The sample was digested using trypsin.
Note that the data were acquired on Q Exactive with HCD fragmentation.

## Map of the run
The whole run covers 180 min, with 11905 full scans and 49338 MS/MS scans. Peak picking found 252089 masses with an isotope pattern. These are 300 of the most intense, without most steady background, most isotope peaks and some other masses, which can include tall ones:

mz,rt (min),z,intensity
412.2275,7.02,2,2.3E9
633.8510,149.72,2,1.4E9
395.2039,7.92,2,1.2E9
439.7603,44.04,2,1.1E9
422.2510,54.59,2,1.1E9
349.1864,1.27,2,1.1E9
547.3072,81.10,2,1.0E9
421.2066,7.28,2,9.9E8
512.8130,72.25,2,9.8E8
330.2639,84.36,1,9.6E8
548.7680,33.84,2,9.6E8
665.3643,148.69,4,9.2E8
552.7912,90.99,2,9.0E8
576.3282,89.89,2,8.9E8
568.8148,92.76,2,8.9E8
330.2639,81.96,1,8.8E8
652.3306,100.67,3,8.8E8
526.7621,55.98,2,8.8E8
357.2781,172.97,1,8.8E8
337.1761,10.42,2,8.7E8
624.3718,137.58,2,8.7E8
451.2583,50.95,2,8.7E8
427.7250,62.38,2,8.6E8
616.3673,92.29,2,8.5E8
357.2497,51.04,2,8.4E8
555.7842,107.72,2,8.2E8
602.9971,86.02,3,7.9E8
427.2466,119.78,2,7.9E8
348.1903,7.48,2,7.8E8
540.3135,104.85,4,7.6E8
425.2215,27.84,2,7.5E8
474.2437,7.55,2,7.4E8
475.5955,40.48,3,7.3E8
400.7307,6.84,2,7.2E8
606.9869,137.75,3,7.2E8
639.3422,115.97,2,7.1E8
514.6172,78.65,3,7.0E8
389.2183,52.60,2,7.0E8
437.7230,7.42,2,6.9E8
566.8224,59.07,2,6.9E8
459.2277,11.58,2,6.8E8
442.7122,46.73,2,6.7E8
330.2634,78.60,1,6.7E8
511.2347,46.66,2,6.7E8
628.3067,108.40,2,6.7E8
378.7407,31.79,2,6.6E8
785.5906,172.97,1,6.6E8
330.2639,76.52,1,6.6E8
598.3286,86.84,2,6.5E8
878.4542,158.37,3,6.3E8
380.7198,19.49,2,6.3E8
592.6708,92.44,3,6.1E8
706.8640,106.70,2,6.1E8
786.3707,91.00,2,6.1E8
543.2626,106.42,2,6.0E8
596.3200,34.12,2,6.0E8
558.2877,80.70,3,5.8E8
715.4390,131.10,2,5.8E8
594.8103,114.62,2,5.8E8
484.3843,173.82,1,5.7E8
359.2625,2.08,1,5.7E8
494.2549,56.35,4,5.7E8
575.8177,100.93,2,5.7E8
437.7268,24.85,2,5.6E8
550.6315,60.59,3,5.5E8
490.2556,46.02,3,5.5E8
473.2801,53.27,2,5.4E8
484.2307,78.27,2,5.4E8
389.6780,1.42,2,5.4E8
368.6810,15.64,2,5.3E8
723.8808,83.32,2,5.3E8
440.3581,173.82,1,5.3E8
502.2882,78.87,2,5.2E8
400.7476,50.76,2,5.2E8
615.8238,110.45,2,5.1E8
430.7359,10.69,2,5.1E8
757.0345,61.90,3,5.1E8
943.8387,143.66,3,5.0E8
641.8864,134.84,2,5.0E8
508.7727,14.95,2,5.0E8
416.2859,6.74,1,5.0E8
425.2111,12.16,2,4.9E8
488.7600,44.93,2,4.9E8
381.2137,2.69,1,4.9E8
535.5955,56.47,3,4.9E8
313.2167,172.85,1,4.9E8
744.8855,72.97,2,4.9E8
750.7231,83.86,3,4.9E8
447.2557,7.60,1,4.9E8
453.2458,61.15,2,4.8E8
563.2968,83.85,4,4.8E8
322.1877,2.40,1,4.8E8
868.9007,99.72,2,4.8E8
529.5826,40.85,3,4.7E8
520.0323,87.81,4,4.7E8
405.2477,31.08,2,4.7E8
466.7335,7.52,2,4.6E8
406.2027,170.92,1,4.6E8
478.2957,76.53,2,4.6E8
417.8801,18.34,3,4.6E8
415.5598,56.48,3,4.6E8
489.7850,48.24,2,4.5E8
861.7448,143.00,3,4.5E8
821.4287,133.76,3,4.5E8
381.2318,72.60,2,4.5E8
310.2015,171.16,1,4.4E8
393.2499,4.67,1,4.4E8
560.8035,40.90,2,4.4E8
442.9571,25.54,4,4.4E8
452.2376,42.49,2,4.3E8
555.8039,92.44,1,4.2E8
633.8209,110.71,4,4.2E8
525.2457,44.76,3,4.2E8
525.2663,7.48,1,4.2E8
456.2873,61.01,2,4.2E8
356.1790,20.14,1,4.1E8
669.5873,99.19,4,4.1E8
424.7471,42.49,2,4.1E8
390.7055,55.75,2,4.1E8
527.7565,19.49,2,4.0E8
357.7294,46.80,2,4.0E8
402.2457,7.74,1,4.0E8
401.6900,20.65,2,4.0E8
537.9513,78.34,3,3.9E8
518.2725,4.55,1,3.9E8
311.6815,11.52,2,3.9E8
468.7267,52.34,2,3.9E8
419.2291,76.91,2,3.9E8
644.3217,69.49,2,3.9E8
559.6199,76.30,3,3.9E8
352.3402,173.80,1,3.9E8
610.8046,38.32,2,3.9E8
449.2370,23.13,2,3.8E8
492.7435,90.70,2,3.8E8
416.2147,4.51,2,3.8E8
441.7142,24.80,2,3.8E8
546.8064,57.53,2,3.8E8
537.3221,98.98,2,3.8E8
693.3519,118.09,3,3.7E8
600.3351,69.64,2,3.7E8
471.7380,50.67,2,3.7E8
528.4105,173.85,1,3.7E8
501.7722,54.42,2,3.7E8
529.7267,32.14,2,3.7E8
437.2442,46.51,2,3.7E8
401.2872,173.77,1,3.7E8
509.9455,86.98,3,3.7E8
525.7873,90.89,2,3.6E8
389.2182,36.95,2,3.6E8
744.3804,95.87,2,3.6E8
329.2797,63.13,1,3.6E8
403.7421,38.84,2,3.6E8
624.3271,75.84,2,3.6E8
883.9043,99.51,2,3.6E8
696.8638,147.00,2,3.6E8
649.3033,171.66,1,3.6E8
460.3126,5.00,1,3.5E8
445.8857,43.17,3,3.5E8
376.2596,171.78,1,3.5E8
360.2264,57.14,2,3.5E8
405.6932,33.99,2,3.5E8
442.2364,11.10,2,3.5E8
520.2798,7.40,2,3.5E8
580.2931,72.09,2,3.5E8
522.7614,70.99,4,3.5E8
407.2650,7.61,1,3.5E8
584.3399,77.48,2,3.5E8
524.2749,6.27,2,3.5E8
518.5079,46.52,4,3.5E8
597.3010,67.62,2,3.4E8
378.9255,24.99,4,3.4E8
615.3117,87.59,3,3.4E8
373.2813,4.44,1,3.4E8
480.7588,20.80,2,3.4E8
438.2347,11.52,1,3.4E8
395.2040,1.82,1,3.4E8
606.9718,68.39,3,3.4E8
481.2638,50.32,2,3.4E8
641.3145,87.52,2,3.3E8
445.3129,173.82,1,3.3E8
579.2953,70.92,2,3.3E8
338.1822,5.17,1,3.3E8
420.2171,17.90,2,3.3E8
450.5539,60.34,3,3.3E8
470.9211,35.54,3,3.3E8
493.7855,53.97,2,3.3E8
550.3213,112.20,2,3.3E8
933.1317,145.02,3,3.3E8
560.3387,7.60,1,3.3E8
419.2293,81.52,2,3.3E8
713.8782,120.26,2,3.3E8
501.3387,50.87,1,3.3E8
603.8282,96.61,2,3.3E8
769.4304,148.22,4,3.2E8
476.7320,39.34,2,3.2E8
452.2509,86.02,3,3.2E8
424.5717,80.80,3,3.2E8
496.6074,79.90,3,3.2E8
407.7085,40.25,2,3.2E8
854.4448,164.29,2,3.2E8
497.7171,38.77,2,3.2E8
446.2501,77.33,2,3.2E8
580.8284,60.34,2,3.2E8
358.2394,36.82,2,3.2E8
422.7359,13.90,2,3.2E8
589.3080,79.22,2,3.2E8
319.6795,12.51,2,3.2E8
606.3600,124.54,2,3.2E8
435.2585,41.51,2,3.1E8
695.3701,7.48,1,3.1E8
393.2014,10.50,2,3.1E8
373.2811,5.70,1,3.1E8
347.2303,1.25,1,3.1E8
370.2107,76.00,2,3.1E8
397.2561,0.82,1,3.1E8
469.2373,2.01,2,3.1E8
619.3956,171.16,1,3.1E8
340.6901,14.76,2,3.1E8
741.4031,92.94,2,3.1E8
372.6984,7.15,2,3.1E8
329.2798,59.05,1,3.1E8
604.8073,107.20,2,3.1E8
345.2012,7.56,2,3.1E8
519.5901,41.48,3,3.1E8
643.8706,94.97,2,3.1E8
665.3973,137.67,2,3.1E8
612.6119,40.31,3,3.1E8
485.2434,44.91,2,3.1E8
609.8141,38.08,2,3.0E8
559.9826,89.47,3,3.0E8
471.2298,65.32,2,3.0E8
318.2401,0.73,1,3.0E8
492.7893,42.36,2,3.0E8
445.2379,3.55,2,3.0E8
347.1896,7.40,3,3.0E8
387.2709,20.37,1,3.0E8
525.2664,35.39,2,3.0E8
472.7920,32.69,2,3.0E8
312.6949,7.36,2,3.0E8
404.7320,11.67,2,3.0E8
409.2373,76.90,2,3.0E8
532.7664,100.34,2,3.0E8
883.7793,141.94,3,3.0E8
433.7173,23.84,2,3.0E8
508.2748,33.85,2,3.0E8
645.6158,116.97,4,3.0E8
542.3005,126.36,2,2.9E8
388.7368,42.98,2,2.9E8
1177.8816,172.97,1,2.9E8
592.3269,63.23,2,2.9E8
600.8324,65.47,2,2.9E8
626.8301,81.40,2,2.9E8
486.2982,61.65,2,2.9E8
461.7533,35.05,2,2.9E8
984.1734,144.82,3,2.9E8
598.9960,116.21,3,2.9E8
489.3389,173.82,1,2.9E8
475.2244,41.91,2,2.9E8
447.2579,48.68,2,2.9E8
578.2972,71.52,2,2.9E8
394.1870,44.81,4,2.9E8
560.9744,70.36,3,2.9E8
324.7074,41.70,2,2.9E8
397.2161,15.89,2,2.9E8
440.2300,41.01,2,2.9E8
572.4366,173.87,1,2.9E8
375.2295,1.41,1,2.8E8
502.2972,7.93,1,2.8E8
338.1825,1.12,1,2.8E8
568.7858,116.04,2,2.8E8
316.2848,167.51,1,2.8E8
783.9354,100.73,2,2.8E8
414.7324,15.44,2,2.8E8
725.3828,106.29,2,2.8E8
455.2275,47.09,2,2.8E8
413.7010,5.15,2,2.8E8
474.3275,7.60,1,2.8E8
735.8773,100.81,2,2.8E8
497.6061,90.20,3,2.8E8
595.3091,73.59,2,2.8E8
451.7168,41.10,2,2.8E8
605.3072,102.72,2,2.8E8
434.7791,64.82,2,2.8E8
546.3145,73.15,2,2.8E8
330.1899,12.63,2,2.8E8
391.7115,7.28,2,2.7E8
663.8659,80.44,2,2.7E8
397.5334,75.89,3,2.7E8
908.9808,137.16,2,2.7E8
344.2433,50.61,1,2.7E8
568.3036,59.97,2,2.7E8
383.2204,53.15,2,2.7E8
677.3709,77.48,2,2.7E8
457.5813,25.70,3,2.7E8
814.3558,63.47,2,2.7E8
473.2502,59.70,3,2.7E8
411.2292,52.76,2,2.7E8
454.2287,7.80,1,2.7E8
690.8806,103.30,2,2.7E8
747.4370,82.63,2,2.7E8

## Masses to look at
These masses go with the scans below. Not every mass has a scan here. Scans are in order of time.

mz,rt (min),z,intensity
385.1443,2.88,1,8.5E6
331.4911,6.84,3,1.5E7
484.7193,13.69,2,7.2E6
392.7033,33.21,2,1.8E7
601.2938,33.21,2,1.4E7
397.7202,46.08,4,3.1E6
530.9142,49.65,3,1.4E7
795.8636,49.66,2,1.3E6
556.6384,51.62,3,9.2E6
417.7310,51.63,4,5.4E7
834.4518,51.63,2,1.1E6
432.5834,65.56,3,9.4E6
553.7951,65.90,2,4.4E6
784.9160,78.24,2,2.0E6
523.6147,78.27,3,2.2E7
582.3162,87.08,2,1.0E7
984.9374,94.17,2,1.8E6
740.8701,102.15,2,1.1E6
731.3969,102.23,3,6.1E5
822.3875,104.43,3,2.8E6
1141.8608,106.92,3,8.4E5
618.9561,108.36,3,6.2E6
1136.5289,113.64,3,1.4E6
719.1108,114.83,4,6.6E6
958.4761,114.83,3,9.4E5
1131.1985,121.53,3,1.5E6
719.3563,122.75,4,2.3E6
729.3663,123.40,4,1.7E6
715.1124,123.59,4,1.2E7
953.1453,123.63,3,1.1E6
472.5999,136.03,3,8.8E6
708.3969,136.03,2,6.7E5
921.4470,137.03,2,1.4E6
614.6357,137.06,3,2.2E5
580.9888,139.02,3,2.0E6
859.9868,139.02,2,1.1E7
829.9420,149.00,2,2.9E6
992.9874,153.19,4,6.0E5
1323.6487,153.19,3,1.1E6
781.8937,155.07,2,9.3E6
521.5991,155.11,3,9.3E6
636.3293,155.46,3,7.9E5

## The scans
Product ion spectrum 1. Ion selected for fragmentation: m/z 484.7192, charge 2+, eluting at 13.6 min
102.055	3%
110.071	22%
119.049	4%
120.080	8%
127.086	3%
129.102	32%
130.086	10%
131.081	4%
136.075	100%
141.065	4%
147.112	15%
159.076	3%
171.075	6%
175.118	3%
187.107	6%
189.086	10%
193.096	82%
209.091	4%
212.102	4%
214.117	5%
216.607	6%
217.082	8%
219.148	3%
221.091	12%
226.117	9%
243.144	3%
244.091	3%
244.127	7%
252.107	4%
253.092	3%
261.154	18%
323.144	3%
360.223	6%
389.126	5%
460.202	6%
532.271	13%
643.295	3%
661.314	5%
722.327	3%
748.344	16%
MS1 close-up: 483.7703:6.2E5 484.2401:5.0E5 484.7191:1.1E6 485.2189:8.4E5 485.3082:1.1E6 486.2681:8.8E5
Identified fragments: immonium E 102.055, y1-H2O 129.102, y1-NH3 130.086, immonium Y 136.075, y1 147.112, internal SE-CO 189.086, a2 193.096, internal VN 214.117, internal SE 217.082, b2 221.091, y2-H2O 243.144, y2-NH3 244.127, y2 261.154, y3 360.223, internal SEGD 389.126, y5 532.271, y6-H2O 643.295, y6 661.314, y7 748.344
Shortlist: {"GYSEGDVNK": "99%"}

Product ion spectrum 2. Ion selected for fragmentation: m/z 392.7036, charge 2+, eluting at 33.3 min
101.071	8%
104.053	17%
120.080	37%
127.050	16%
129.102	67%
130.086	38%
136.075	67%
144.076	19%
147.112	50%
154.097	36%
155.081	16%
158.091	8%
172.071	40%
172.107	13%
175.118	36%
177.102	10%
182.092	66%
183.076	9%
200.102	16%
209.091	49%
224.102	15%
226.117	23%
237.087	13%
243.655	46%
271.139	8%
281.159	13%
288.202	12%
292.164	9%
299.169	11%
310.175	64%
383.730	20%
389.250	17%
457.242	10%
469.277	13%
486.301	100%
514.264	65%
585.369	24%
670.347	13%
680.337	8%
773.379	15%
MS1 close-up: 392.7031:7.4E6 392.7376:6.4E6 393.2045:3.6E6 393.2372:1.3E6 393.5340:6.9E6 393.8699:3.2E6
Identified fragments: immonium F 120.080, y1-H2O 129.102, y1-NH3 130.086, immonium Y 136.075, a2 144.076, y1 147.112, b2 172.071, b3 271.139, y2-H2O 292.164, y2 310.175, y3 457.242, y4 514.264, y6 670.347
Shortlist: {"NGVGFYK": "99%"}

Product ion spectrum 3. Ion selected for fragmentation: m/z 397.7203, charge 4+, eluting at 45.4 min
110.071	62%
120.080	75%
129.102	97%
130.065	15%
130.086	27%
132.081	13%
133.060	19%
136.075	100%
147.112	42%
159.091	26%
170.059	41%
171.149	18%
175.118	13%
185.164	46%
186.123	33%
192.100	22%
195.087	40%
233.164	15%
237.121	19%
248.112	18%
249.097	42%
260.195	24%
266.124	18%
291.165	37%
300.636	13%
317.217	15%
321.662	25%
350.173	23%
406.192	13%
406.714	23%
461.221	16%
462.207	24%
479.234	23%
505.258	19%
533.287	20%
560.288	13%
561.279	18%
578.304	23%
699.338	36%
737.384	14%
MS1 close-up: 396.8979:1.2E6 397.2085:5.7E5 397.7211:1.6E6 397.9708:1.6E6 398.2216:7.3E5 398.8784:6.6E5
Identified fragments: immonium H 110.071, y1-H2O 129.102, y1-NH3 130.086, y1 147.112, y2-H2O 186.123, y4-NH3++ 195.087, b2-H2O 248.112, b2-NH3 249.097, b2 266.124, y3 291.165, y6++ 321.662, y7++ 350.173, y4 406.192, y8++ 406.714, b4-H2O 461.221, b4-NH3 462.207, b4 479.234, y5 505.258, b5-H2O 560.288, b5-NH3 561.279, b5 578.304, y7 699.338
Shortlist: {"QHVNVVVIGHVDSGK": "99%"}

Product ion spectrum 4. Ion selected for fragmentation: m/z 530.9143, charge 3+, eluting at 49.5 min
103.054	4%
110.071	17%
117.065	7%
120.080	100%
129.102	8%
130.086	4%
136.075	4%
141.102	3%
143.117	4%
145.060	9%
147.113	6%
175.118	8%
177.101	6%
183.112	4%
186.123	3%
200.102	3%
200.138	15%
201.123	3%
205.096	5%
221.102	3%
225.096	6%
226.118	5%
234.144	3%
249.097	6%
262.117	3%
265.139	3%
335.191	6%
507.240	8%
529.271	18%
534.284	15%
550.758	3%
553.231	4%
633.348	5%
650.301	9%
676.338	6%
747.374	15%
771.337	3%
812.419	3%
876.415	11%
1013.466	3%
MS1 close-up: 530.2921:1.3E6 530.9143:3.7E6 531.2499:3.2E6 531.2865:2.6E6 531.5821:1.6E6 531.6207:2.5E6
Identified fragments: immonium H 110.071, a2 117.065, immonium F 120.080, b2 145.060, y1 175.118, internal GF-CO 177.101, internal GAA 200.102, internal GF 205.096, internal SH 225.096, internal PQ 226.118, internal GFG 262.117, y4++ 265.139, y8++ 507.240, y4 529.271, y9++ 550.758, y12++ 650.301, y5 676.338, y6 747.374, y7 876.415, y8 1013.466
Shortlist: {"SGFGAASHEAFPQER": "99%"}

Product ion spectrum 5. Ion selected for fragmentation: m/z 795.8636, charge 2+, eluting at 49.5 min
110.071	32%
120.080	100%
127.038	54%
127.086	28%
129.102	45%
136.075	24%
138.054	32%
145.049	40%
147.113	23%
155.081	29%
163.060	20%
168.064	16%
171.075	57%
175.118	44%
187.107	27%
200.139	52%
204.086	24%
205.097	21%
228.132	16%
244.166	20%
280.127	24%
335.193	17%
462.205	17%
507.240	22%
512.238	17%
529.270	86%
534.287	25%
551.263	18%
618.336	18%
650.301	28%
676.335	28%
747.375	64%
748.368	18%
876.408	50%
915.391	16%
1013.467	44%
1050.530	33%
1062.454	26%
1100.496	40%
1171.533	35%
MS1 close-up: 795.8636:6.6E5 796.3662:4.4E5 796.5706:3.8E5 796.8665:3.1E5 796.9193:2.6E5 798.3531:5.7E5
Same neutral mass as scan 4, in a different charge state and at about the same time. Recurring here: scan 4's y1, y4, y5, y6, y7, y8, y8++ and y12++.
Identified fragments: immonium H 110.071, immonium F 120.080, y1 175.118, internal GF 205.097, y8++ 507.240, y4-NH3 512.238, y4 529.270, y12++ 650.301, y5 676.335, y6 747.375, y7 876.408, b10 915.391, y8 1013.467, b11 1062.454, y9 1100.496, y10 1171.533
Shortlist: {"SGFGAASHEAFPQER": "99%"}

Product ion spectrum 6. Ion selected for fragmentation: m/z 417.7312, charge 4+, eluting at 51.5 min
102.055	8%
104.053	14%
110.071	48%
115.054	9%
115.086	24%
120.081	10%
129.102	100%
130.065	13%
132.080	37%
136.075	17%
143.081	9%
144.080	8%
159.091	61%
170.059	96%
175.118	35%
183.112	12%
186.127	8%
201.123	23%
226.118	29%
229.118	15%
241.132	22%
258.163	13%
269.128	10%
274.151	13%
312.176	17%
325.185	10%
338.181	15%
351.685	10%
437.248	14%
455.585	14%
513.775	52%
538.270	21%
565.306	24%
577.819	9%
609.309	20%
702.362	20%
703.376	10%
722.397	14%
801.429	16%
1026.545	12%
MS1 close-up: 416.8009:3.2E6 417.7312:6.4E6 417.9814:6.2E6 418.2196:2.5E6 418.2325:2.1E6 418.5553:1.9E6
Identified fragments: immonium E 102.055, immonium H 110.071, immonium Y 136.075, immonium W 159.091, y1 175.118, a2 258.163, internal PQV 325.185, y2 338.181, y5++ 351.685, y3 437.248, y8++ 513.775, y4 565.306, y9++ 577.819, y5 702.362, y6 801.429, y8 1026.545
Shortlist: {"WVEVKPQVHQVYR": "99%"}

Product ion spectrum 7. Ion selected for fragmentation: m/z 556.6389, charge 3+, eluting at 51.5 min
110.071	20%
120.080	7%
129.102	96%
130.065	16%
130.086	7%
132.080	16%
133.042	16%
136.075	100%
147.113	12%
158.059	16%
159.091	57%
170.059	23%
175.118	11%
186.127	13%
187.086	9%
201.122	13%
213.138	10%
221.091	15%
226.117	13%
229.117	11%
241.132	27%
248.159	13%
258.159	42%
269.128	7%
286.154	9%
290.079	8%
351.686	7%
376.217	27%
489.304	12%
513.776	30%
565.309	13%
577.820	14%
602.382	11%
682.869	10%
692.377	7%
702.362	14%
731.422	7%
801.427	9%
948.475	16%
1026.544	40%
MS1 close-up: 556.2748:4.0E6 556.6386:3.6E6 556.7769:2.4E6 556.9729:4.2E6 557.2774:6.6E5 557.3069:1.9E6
The same neutral mass as scan 6, at another charge and at about the same time. Recurring here: that scan's y1, y4, y5, y5++, y6, y8, y8++ and y9++.
Identified fragments: immonium H 110.071, immonium Y 136.075, immonium W 159.091, y1 175.118, internal VE-CO 201.122, internal PQ 226.117, internal VE 229.117, a2 258.159, b2 286.154, y5++ 351.686, y8++ 513.776, y4 565.309, y9++ 577.820, y11-H2O++ 682.869, y5 702.362, y6 801.427, y8 1026.544
Shortlist: {"WVEVKPQVHQVYR": "99%"}
Likely also present: YGC(cam)ELIGATK, charge 2, m/z 556.27; its peaks: y1 147.113, b2 221.091, y2 248.159, y4 376.217, y5 489.304, y6 602.382, y7 731.422, y9 948.475

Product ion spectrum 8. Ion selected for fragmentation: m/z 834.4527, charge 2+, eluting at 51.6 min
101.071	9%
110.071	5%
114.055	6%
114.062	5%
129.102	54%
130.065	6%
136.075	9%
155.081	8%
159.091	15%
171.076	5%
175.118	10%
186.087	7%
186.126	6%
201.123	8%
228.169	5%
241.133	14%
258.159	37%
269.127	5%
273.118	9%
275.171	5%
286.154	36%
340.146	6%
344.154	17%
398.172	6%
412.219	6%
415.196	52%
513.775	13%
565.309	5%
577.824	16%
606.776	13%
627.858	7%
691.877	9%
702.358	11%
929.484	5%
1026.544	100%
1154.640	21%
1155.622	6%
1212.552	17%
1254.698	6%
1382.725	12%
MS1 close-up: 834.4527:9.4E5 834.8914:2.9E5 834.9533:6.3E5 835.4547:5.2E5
Same neutral mass as scan 7, at another charge and at about the same time. Recurring here: scan 7's b2, y1, y4, y8, y8++ and y9++.
Identified fragments: immonium Q 101.071, immonium H 110.071, immonium Y 136.075, immonium W 159.091, y1 175.118, internal VK 228.169, a2 258.159, b2 286.154, b3 415.196, y8++ 513.775, y4 565.309, y9++ 577.824, y11++ 691.877, y7 929.484, y8 1026.544, y9 1154.640
Shortlist: {"WVEVKPQVHQVYR": "99%"}

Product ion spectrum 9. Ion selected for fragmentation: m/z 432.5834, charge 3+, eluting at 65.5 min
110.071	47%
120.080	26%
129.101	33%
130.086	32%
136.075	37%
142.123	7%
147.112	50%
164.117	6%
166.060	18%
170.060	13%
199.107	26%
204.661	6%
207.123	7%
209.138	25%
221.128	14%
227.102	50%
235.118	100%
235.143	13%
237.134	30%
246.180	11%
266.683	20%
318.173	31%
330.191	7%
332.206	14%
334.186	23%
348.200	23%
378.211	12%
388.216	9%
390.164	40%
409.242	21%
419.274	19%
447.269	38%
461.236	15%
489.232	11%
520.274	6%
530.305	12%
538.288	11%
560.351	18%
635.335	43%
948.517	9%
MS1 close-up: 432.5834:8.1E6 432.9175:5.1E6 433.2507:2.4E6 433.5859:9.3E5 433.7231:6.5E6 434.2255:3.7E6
Identified fragments: no ion series assigned
Shortlist: no reliable match

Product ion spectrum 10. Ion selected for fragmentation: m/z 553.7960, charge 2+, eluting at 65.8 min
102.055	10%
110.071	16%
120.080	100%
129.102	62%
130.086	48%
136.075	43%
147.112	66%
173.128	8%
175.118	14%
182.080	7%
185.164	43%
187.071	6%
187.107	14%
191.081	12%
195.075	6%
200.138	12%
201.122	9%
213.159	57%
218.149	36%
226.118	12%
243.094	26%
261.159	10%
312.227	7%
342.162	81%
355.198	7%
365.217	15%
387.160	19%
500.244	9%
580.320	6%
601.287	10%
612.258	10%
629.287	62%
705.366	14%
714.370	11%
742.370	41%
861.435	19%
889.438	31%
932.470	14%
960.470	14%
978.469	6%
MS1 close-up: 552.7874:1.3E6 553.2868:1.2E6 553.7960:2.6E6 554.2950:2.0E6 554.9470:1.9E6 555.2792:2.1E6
Identified fragments: immonium E 102.055, immonium F 120.080, y1-H2O 129.102, y1-NH3 130.086, y1 147.112, y2-H2O 200.138, y2-NH3 201.122, y2 218.149, internal IF 261.159, y3 365.217, b3 387.160, b4 500.244, a5 601.287, b5-NH3 612.258, b5 629.287, b6 742.370, b7 889.438, y8-H2O 932.470, b8 960.470
Shortlist: {"RDDLEIFAK": "99%"}

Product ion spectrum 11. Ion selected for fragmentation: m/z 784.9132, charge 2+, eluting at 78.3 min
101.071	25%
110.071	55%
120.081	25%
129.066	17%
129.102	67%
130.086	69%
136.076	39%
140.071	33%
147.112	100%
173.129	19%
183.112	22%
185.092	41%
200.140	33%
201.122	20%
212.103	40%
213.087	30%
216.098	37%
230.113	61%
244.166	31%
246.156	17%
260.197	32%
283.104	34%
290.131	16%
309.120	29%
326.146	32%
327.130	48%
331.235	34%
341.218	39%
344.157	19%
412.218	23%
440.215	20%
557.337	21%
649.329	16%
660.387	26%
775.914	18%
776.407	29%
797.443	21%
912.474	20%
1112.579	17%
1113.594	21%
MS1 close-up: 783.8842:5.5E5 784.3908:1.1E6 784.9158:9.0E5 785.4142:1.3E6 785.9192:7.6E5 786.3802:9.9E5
Identified fragments: a1 101.071, immonium H 110.071, y1-H2O 129.102, y1-NH3 130.086, y1 147.112, internal LS-CO 173.129, internal LS-H2O 183.112, internal LS 201.122, b2-H2O 212.103, b2-NH3 213.087, internal TN 216.098, b2 230.113, y2 260.197, b3-H2O 326.146, b3-NH3 327.130, y3 331.235, b3 344.157, b4-NH3 440.215, y6 660.387, prec-H2O++ 775.914, prec-NH3++ 776.407, y7 797.443, y8 912.474, y10 1112.579
Shortlist: {"QTNLSIDHTIDAIK": "99%"}

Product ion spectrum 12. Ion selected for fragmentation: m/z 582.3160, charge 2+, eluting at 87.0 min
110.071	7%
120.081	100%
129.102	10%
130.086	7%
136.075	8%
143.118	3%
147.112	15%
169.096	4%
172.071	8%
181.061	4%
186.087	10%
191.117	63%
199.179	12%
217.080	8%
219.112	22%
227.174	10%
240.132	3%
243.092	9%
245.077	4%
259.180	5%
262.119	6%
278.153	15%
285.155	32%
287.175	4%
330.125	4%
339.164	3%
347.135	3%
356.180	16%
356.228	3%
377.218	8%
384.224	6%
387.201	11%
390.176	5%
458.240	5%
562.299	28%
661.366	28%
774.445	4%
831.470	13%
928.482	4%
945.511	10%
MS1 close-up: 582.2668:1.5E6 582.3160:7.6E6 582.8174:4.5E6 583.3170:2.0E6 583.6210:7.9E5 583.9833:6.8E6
Identified fragments: immonium F 120.081, y1-H2O 129.102, y1-NH3 130.086, y1 147.112, internal NG 172.071, internal GQ 186.087, a2 191.117, b2 219.112, internal FN 262.119, y2 278.153, internal NGL 285.155, y3 377.218, internal NGLV 384.224, b4 390.176, y5 562.299, y6 661.366, y7 774.445, y8 831.470, y9-NH3 928.482, y9 945.511
Shortlist: {"AFNGLVGQVMK": "99%"}

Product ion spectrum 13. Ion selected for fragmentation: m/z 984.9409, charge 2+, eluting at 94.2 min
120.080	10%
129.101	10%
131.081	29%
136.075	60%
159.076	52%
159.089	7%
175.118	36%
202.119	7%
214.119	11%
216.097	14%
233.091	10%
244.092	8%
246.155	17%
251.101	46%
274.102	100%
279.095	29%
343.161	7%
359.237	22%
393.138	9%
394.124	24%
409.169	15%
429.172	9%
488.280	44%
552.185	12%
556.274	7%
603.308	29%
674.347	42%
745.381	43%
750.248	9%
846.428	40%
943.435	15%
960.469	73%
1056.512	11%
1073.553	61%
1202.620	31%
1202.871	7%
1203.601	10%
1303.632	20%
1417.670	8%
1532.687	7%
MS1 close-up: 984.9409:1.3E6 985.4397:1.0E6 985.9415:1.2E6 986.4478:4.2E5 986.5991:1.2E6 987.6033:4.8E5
Identified fragments: a2 131.081, immonium Y 136.075, b2 159.076, y1 175.118, internal NT 216.097, y2 246.155, internal DY-CO 251.101, b3 274.102, internal DY 279.095, y3 359.237, internal YDN 393.138, internal DYD 394.124, y4 488.280, b5 552.185, y5 603.308, y6 674.347, y7 745.381, b7-NH3 750.248, y8 846.428, y9-NH3 943.435, y9 960.469, y10 1073.553, y12 1303.632
Shortlist: {"SADYDNTELNTAADELAR": "99%"}

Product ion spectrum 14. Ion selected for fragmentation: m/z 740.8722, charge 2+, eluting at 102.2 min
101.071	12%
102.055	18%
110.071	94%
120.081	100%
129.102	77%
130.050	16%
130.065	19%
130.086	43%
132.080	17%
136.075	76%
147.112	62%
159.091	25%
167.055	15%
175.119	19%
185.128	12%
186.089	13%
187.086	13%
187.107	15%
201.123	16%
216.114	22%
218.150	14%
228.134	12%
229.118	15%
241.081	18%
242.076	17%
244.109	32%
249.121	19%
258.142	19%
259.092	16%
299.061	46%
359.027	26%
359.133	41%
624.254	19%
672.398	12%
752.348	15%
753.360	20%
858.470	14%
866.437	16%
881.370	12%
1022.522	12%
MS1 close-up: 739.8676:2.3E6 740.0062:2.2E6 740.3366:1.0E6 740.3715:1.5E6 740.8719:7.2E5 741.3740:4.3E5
Identified fragments: immonium Q 101.071, immonium E 102.055, y1-H2O 129.102, y1-NH3 130.086, immonium Y 136.075, y1 147.112, immonium W 159.091, a2 216.114, internal LGG 228.134, b2 244.109, y2-NH3 258.142, b3 359.133, y7 752.348
Shortlist: {"GWDVGVLGGEYAQK as its M+2 isotope": "45%", "something unlisted": "55%"}

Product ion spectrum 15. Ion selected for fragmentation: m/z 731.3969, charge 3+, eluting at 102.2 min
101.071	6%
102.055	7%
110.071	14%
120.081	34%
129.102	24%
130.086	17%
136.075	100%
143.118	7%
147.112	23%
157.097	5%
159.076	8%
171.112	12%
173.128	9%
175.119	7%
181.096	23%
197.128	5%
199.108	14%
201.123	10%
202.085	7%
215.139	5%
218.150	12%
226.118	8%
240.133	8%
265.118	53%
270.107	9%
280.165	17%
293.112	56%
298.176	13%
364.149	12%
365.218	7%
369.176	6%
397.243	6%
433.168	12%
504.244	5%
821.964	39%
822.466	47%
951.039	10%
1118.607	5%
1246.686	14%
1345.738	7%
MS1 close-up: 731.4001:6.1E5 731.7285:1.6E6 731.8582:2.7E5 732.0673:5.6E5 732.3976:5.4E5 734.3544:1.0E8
Identified fragments: immonium Q 101.071, immonium E 102.055, immonium F 120.081, y1-H2O 129.102, y1-NH3 130.086, immonium Y 136.075, internal AV-CO 143.118, y1 147.112, internal VG 157.097, internal AS 159.076, internal AV 171.112, internal PT-H2O 181.096, internal VP 197.128, internal PT 199.108, y2-NH3 201.123, y2 218.150, internal PQ 226.118, a2 265.118, internal VPT-H2O 280.165, b2 293.112, internal VPT 298.176, b3 364.149, y3 365.218, internal VPTV 397.243, b4-H2O 433.168, y16++ 821.964, y16++ 13C 822.466, y12 1246.686
Shortlist: {"YEASVPTVVGAVSRPQSVFAK": "90%"}

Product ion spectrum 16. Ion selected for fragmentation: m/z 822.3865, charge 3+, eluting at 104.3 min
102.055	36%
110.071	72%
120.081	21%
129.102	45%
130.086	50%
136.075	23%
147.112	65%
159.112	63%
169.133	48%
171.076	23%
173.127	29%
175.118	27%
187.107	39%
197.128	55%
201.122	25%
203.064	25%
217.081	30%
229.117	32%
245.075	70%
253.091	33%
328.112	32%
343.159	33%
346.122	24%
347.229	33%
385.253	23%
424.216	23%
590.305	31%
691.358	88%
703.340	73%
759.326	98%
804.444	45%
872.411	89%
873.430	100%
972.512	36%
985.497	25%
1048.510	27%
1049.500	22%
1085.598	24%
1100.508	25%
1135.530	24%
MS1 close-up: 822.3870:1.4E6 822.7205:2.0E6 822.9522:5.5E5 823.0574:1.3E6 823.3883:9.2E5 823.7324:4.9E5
Identified fragments: immonium E 102.055, immonium H 110.071, y1-H2O 129.102, y1-NH3 130.086, immonium Y 136.075, y1 147.112, internal TV-CO 173.127, b2-H2O 197.128, internal TV 201.122, internal SD 203.064, internal DE-CO 217.081, internal ID 229.117, internal DE 245.075, internal HD 253.091, internal DET-H2O 328.112, internal DET 346.122, y3 347.229, y5 590.305, y6 691.358, b6 759.326, y7 804.444, b7 872.411, b8 985.497, y9 1048.510, b9 1100.508, y10 1135.530
Shortlist: {"ITHDYEIIDETSDEITNETVK": "99%"}

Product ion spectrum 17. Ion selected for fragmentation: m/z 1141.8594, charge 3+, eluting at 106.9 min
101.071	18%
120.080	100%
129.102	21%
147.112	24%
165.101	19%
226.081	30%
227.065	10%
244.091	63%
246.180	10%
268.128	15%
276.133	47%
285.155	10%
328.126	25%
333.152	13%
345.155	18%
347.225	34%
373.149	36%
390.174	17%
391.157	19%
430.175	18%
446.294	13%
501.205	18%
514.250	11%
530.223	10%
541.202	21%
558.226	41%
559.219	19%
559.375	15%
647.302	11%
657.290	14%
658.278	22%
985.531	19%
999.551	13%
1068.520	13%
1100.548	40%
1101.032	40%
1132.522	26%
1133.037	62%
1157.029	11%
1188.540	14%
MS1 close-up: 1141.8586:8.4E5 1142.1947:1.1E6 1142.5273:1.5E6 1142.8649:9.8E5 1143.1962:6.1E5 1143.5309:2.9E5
Identified fragments: immonium Q 101.071, immonium F 120.080, y1-H2O 129.102, y1 147.112, b2-H2O 226.081, b2-NH3 227.065, b2 244.091, y2 246.180, internal FQ 276.133, internal QGV 285.155, internal FQG 333.152, y3 347.225, b3-H2O 373.149, internal NFQ 390.174, b3 391.157, y4 446.294, b4-H2O 501.205, b5-H2O 558.226, b5-NH3 559.219, y5 559.375, b6-H2O 657.290, b6-NH3 658.278, y9 999.551, y20++ 1132.522
Shortlist: {"ENFQGVEDIQPGM(ox)QFQSQTEDGHVM(ox)LVTVK": "90%"}

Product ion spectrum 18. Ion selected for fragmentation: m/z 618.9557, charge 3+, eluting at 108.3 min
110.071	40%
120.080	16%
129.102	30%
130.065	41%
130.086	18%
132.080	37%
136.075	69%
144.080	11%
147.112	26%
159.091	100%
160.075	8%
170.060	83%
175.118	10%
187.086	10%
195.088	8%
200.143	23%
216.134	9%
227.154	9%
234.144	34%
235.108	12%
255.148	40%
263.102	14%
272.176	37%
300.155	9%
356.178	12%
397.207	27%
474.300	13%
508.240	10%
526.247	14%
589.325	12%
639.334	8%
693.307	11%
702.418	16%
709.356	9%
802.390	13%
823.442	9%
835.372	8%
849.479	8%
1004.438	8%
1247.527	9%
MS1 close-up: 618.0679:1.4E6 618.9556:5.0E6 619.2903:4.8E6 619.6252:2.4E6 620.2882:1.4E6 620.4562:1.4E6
Identified fragments: immonium H 110.071, y1-H2O 129.102, y1-NH3 130.086, immonium Y 136.075, y1 147.112, immonium W 159.091, internal HG 195.088, y2-H2O 216.134, y2 234.144, a2 272.176, y3 397.207, y4-H2O 508.240, y4 526.247, y5 639.334, y6 802.390, y8 1004.438
Shortlist: {"WLGNHGWSDYLEYSK": "99%"}

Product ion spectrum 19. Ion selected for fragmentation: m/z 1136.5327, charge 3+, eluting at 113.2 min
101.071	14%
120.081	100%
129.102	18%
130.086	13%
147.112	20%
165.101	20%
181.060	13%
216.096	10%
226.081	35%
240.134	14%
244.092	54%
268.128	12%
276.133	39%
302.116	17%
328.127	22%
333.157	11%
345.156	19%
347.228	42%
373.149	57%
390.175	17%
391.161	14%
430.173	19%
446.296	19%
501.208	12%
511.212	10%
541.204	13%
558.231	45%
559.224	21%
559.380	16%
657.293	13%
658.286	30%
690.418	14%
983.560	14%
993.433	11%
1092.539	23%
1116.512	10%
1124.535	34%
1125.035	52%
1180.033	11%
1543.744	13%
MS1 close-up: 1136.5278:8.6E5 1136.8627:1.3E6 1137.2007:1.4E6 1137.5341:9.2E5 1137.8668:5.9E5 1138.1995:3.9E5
Compared with scan 17, this peptide measures about 15.98 Da lighter. Recurring here: that scan's b2, b3, y1, y3, y4 and y5. Moved by the same mass, divided by the ion's charge: scan 17's y9 to 983.560, y20++ to 1124.535.
Identified fragments: immonium Q 101.071, immonium F 120.081, y1-H2O 129.102, y1-NH3 130.086, y1 147.112, a2 216.096, b2-H2O 226.081, b2 244.092, internal FQ 276.133, internal PGM(ox) 302.116, internal FQG 333.157, y3 347.228, b3-H2O 373.149, internal NFQ 390.175, b3 391.161, internal QPGM(ox) 430.173, y4 446.296, b4-H2O 501.208, b5-H2O 558.231, y5 559.380, b6-H2O 657.293, b6-NH3 658.286, y6 690.418, y9 983.560, y20-CH4SO++ 1092.539, y20++ 1124.535, y20++ 13C 1125.035
Shortlist: {"ENFQGVEDIQPGM(ox)QFQSQTEDGHVMLVTVK": "90%"}

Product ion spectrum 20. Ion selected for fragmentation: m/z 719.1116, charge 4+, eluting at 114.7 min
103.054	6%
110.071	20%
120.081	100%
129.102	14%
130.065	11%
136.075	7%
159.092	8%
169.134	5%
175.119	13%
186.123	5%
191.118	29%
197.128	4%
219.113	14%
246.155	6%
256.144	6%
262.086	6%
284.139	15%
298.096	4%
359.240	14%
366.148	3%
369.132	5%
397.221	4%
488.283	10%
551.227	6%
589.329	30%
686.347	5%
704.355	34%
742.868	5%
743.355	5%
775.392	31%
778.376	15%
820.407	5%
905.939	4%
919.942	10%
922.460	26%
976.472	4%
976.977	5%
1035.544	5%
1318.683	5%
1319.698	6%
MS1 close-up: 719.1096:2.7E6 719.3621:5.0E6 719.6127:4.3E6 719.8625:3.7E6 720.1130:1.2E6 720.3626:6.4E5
Identified fragments: immonium H 110.071, immonium F 120.081, immonium W 159.092, internal PV-CO 169.134, y1 175.119, internal GK 186.123, a2 191.118, internal PV 197.128, b2 219.113, y2 246.155, internal PW-CO 256.144, internal M(ox)N 262.086, internal PW 284.139, internal C(cam)H 298.096, y3 359.240, b3 366.148, internal C(cam)HA 369.132, internal PWI 397.221, y4 488.283, b5 551.227, y5 589.329, y6-H2O 686.347, y6 704.355, y7 775.392, b15++ 778.376, b17++ 919.942, y8 922.460, y9 1035.544, y11 1318.683
Shortlist: {"AFM(ox)NAGKPVAAIC(cam)HAPWIFADTEIAR": "99%"}

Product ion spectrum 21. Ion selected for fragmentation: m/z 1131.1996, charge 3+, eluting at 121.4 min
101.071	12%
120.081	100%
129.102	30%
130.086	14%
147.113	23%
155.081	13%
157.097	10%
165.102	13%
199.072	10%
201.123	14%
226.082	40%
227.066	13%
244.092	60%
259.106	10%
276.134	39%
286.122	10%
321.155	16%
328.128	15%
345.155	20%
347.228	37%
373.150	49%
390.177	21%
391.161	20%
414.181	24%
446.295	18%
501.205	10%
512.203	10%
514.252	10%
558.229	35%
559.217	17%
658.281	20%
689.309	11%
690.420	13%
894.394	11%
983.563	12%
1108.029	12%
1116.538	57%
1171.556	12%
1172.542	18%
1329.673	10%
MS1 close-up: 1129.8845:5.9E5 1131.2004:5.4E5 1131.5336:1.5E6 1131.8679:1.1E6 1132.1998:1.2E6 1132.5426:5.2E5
Relative to scan 19, the neutral mass is about 16.00 Da lighter. Recurring here: scan 19's b2, b3, y1, y3, y4, y6 and y9. Moved by the same mass, divided by the ion's charge: that scan's y20++ to 1116.538.
Identified fragments: immonium Q 101.071, immonium F 120.081, y1-H2O 129.102, y1-NH3 130.086, y1 147.113, internal PG 155.081, internal GV 157.097, internal VT 201.123, b2-H2O 226.082, b2-NH3 227.066, b2 244.092, internal FQ 276.134, internal PGM 286.122, y3 347.228, b3-H2O 373.150, internal NFQ 390.177, b3 391.161, internal QPGM 414.181, y4 446.295, b4-H2O 501.205, b5-H2O 558.229, b5-NH3 559.217, b6-NH3 658.281, internal PGMQFQ 689.309, y6 690.420, y9 983.563, y20-NH3++ 1108.029, y20++ 1116.538, y21-H2O++ 1171.556
Shortlist: {"ENFQGVEDIQPGMQFQSQTEDGHVMLVTVK": "90%"}

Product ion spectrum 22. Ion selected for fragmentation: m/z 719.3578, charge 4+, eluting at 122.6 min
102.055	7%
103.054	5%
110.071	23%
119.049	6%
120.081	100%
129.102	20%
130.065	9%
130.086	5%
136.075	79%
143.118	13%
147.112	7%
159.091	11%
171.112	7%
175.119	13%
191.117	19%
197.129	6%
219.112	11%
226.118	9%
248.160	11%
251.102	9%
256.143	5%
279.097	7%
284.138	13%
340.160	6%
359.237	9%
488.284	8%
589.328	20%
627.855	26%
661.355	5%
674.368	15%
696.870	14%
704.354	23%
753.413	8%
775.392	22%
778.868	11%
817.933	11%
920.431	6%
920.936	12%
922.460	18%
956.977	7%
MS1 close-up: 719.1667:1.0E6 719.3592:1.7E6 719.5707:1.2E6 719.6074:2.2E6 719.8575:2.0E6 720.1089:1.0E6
Relative to scan 20, the neutral mass is about 0.98 Da heavier. Shared peaks include scan 20's b2, y1, y3, y4, y5, y6, y7 and y8. Shifted by that mass, divided by the ion's charge: that scan's b15++ to 778.868, b17++ to 920.431.
Identified fragments: immonium E 102.055, immonium H 110.071, immonium F 120.081, internal VA-CO 143.118, immonium W 159.091, internal VA 171.112, y1 175.119, a2 191.117, internal PV 197.129, b2 219.112, internal PW-CO 256.143, internal PW 284.138, y3 359.237, y4 488.284, y5 589.328, y6 704.354, y7 775.392, b15++ 778.868, b17++ 920.431, b17++ 13C 920.936, y8 922.460
Shortlist: {"AFM(ox)N(deam)AGKPVAAIC(cam)HAPWIFADTEIAR": "55%", "AFMN(deam)AGKP(ox)VAAIC(cam)HAPWIFADTEIAR": "10%", "AFMN(deam)AGKPVAAIC(cam)H(ox)APWIFADTEIAR": "10%", "something unlisted": "25%"}
The fragments leave the site open.

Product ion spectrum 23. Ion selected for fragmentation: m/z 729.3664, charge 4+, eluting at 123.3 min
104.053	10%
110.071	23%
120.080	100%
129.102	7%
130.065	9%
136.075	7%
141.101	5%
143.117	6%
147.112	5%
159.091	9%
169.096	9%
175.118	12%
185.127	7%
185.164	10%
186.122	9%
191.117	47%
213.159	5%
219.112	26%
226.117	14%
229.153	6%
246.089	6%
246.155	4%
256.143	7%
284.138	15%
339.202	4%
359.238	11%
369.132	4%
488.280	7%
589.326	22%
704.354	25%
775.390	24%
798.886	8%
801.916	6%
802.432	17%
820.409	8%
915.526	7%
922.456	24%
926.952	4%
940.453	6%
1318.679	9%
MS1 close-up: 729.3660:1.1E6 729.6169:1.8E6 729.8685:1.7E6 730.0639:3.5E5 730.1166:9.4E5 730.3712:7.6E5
Identified fragments: immonium M 104.053, immonium H 110.071, immonium F 120.080, internal AP-CO 141.101, immonium W 159.091, internal AP 169.096, y1 175.118, internal AI 185.127, a2 191.117, b2 219.112, internal MN 246.089, y2 246.155, internal PW-CO 256.143, internal PW 284.138, internal PVAA 339.202, y3 359.238, internal C(cam)HA 369.132, y4 488.280, y5 589.326, y6 704.354, y7 775.390, b15++ 798.886, y8 922.456, y16-H2O++ 926.952, b17++ 940.453, y11 1318.679
Shortlist: {"AFMNAGK(cam)PVAAIC(cam)HAPWIFADTEIAR": "25%", "something unlisted": "75%"}

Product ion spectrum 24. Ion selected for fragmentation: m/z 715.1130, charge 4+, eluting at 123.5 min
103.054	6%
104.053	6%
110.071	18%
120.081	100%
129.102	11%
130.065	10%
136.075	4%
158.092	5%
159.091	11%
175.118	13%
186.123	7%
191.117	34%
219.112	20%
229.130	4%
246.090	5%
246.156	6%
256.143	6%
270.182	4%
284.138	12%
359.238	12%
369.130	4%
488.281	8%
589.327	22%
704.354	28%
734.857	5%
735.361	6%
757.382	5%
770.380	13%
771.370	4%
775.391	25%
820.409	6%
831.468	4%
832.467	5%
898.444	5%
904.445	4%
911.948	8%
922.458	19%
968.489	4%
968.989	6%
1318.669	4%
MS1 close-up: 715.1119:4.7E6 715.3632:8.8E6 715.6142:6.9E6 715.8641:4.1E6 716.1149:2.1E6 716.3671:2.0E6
Compared with scan 20, the neutral mass is about 15.99 Da lighter. Recurring here: scan 20's y2, y3, y4, y5, y6, y7, y8 and y11. Shifted by that mass, divided by the ion's charge: scan 20's b15++ to 770.380, b17++ to 911.948.
Identified fragments: immonium M 104.053, immonium H 110.071, immonium F 120.081, y1-NH3 158.092, immonium W 159.091, y1 175.118, internal GK 186.123, a2 191.117, b2 219.112, y2-NH3 229.130, internal MN 246.090, y2 246.156, internal PW-CO 256.143, internal PW 284.138, y3 359.238, internal C(cam)HA 369.130, y4 488.281, y5 589.327, y6 704.354, b14++ 734.857, b14++ 13C 735.361, y7-H2O 757.382, b15++ 770.380, y7 775.391, y8-H2O 904.445, b17++ 911.948, y8 922.458, b18++ 968.489, b18++ 13C 968.989, y11 1318.669
Shortlist: {"AFMNAGKPVAAIC(cam)HAPWIFADTEIAR": "90%"}

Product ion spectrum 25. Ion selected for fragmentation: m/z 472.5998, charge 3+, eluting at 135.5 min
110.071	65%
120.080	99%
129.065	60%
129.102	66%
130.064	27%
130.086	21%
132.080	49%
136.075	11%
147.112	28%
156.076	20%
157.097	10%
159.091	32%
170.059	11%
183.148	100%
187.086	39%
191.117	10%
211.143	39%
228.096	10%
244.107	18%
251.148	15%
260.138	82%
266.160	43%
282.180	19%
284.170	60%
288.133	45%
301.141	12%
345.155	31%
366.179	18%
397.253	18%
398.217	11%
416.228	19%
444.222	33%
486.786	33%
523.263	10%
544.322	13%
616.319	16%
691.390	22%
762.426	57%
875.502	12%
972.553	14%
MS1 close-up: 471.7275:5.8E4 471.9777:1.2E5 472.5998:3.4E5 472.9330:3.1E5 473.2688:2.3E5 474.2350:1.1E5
Identified fragments: immonium H 110.071, immonium F 120.080, y1-H2O 129.102, y1-NH3 130.086, y1 147.112, internal GV 157.097, immonium W 159.091, internal PI-CO 183.148, internal PI 211.143, internal WG 244.107, internal IH 251.148, a2 260.138, y2-H2O 266.160, internal PIA 282.180, y2 284.170, b2 288.133, b3 345.155, internal AFF 366.179, y3 397.253, internal FIH 398.217, a4 416.228, b4 444.222, y8++ 486.786, b5-H2O 523.263, y4 544.322, y5 691.390, y6 762.426, y7 875.502, y8 972.553
Shortlist: {"TWGVPIAFFIHK": "99%"}

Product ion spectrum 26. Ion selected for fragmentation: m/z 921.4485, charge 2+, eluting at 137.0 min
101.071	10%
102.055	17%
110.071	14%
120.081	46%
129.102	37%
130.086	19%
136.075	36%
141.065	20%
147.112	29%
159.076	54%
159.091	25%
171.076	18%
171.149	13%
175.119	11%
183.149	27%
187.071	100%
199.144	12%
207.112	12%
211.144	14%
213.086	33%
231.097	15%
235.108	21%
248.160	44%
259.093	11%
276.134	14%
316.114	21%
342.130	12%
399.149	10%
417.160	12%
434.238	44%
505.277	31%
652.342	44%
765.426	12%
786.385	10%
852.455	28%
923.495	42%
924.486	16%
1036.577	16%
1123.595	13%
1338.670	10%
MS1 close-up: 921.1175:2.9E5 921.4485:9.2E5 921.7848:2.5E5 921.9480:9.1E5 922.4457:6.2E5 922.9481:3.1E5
Identified fragments: immonium E 102.055, immonium F 120.081, y1-H2O 129.102, y1-NH3 130.086, y1 147.112, a2 159.076, immonium W 159.091, b2 187.071, internal ET-H2O 213.086, internal ET 231.097, y2 248.160, internal EE 259.093, b3 316.114, b4-H2O 399.149, b4 417.160, y3 434.238, y4 505.277, y5 652.342, y6 765.426, y7 852.455, y8 923.495, y9 1036.577
Shortlist: {"GEETSTNSIASIFAWTK": "99%"}

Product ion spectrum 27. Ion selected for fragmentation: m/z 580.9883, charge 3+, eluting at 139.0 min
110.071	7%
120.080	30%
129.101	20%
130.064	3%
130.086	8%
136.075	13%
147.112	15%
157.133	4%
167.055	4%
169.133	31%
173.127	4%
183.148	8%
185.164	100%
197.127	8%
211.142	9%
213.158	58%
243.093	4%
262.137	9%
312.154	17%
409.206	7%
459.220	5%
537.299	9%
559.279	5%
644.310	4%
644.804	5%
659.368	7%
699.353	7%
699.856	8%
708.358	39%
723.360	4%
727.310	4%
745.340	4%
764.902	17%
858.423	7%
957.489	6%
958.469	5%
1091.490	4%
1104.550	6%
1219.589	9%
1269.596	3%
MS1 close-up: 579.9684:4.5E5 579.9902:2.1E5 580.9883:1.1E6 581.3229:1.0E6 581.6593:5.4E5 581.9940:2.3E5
Identified fragments: no ion series assigned
Shortlist: no peptide assigned

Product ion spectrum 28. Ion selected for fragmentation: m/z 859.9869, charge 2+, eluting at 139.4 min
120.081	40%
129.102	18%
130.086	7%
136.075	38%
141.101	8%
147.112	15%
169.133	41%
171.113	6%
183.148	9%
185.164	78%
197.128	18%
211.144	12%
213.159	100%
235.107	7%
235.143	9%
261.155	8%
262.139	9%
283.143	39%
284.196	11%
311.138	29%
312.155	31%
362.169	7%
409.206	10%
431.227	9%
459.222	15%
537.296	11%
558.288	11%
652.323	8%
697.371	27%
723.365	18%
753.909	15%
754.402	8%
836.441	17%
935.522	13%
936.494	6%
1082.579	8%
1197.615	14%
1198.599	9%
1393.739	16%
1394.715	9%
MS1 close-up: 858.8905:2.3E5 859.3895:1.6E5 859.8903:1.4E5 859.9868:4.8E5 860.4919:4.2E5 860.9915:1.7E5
Identified fragments: immonium F 120.081, y1-H2O 129.102, y1-NH3 130.086, y1 147.112, internal PV-CO 169.133, internal LP-CO 183.148, a2 185.164, internal PV 197.128, internal LP 211.144, b2 213.159, y2 262.139, internal VIA 284.196, internal PVD 312.155, internal VDF 362.169, y3 409.206, internal PVDF 459.222, y4 537.296, internal PVDFV 558.288, y5 652.323, y12++ 697.371, y6 723.365, y13++ 753.909, y7 836.441, y8 935.522, y9 1082.579, y10 1197.615, y12 1393.739
Shortlist: {"IVLPVDFVIADKFDK": "99%"}

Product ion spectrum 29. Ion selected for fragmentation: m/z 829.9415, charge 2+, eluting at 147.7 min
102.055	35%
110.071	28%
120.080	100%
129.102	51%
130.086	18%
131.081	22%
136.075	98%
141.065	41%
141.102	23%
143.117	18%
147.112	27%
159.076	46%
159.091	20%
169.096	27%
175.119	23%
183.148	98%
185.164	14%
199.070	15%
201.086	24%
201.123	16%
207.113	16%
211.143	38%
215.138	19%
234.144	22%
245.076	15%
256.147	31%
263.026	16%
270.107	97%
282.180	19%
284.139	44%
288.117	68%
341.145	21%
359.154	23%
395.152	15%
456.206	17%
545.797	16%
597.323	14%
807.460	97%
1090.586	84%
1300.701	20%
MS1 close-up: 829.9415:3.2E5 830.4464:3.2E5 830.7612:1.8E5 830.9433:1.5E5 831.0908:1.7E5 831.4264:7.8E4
Identified fragments: no ion series assigned
Shortlist: unassigned

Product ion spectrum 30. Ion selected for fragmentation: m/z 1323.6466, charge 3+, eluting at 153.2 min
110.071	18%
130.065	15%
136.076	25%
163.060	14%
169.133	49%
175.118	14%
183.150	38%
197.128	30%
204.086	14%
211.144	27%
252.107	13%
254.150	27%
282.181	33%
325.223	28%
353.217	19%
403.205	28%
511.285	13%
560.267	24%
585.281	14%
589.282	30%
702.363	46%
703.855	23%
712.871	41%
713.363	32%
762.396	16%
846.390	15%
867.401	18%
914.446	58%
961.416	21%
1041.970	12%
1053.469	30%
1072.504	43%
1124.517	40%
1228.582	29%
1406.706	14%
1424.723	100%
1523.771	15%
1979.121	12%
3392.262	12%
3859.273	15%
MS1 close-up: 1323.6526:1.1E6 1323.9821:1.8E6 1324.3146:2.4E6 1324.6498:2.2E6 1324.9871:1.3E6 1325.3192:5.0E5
Identified fragments: immonium H 110.071, immonium Y 136.076, internal VP-CO 169.133, y1 175.118, internal PL-CO 183.150, internal VP 197.128, internal PL 211.144, internal HN 252.107, internal PVG 254.150, internal APL 282.181, internal APLA 353.217, y4 403.205, internal PVGVGT 511.285, internal PLAYD 560.267, b5 585.281, y5 589.282, y6 702.363, y14-H2O++ 703.855, y14++ 712.871, y15++ 762.396, b8 867.401, y8 914.446, y10 1072.504, b10 1124.517, y14-H2O 1406.706, y14 1424.723, y15 1523.771
Shortlist: {"FVHNSPNAWAPLAYDSQADVVYVPVGVGTPDIWGGNR": "90%"}

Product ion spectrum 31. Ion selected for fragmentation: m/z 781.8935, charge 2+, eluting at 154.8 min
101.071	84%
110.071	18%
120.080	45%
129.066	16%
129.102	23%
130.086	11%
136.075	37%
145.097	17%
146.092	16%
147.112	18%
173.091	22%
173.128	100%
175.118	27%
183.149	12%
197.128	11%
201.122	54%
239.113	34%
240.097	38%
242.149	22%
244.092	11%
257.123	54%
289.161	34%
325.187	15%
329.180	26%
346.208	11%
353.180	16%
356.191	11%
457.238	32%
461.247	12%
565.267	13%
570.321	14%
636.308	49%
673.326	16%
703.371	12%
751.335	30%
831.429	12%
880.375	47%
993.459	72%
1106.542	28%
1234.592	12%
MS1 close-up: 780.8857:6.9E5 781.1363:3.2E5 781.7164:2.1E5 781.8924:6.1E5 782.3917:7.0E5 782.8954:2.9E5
Identified fragments: immonium Q 101.071, immonium F 120.080, a2 173.128, y1 175.118, b2 201.122, internal LQ 242.149, internal EN 244.092, internal QQ 257.123, y2 289.161, b3 329.180, b4 457.238, y4 565.267, b5 570.321, y5 636.308, y11-NH3++ 673.326, y6 751.335, y7 880.375, y8 993.459, y9 1106.542, y10 1234.592
Shortlist: {"SLQQIIEDAFENR": "99%"}

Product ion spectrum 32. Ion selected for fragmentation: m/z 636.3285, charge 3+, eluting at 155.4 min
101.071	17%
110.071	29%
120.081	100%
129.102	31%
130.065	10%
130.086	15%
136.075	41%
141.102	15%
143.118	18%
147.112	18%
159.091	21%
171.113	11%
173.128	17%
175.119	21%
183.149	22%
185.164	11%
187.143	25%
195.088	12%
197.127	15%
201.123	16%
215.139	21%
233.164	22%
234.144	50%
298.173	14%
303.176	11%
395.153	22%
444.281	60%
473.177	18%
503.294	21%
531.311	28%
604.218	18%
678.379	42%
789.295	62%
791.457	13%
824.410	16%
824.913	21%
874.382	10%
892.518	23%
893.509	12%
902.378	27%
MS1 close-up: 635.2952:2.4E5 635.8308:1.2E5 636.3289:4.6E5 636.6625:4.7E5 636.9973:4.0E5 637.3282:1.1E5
Identified fragments: immonium Q 101.071, immonium H 110.071, immonium F 120.081, y1-H2O 129.102, y1-NH3 130.086, immonium Y 136.075, internal GL-CO 143.118, y1 147.112, internal GL 171.113, internal IS-CO 173.128, internal LT-CO 187.143, b2 195.088, internal LT-H2O 197.127, internal IS 201.123, internal LT 215.139, y2 234.144, internal SPI 298.173, b7++ 395.153, y4 444.281, b4 473.177, y9++ 503.294, y5 531.311, b5 604.218, y6 678.379, b7 789.295, y7 791.457, a8 874.382, y8 892.518, b8 902.378
Shortlist: {"HGYDMQGLLTLFSPISK": "99%"}

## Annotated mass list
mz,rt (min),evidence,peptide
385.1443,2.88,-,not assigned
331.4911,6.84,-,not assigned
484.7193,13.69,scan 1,GYSEGDVNK
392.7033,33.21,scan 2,NGVGFYK
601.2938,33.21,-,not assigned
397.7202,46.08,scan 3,QHVNVVVIGHVDSGK
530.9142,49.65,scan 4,SGFGAASHEAFPQER
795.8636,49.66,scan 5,SGFGAASHEAFPQER
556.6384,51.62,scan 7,WVEVKPQVHQVYR
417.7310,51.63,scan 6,WVEVKPQVHQVYR
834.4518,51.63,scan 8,WVEVKPQVHQVYR
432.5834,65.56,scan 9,not assigned
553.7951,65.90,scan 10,RDDLEIFAK
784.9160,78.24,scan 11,QTNLSIDHTIDAIK
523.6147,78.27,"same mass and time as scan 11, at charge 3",QTNLSIDHTIDAIK
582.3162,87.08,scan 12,AFNGLVGQVMK
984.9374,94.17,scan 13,SADYDNTELNTAADELAR
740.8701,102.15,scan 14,GWDVGVLGGEYAQK as its M+2 isotope (only a guess)
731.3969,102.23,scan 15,YEASVPTVVGAVSRPQSVFAK
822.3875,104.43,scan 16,ITHDYEIIDETSDEITNETVK
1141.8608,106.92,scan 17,ENFQGVEDIQPGM(ox)QFQSQTEDGHVM(ox)LVTVK
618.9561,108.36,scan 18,WLGNHGWSDYLEYSK
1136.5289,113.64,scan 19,ENFQGVEDIQPGM(ox)QFQSQTEDGHVMLVTVK
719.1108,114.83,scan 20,AFM(ox)NAGKPVAAIC(cam)HAPWIFADTEIAR
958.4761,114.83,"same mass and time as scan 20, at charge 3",AFM(ox)NAGKPVAAIC(cam)HAPWIFADTEIAR
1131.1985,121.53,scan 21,ENFQGVEDIQPGMQFQSQTEDGHVMLVTVK
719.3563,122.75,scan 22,AFM(ox)N(deam)AGKPVAAIC(cam)HAPWIFADTEIAR (uncertain)
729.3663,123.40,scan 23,AFMNAGK(cam)PVAAIC(cam)HAPWIFADTEIAR (only a guess)
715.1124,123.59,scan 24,AFMNAGKPVAAIC(cam)HAPWIFADTEIAR
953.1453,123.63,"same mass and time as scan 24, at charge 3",AFMNAGKPVAAIC(cam)HAPWIFADTEIAR
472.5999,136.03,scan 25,TWGVPIAFFIHK
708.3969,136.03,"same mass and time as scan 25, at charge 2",TWGVPIAFFIHK
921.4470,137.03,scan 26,GEETSTNSIASIFAWTK
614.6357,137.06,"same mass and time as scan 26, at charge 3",GEETSTNSIASIFAWTK
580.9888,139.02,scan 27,not assigned
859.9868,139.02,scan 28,IVLPVDFVIADKFDK
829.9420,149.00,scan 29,not assigned
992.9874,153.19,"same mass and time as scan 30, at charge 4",FVHNSPNAWAPLAYDSQADVVYVPVGVGTPDIWGGNR
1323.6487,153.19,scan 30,FVHNSPNAWAPLAYDSQADVVYVPVGVGTPDIWGGNR
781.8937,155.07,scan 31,SLQQIIEDAFENR
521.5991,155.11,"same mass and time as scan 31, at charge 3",SLQQIIEDAFENR
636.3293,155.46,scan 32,HGYDMQGLLTLFSPISK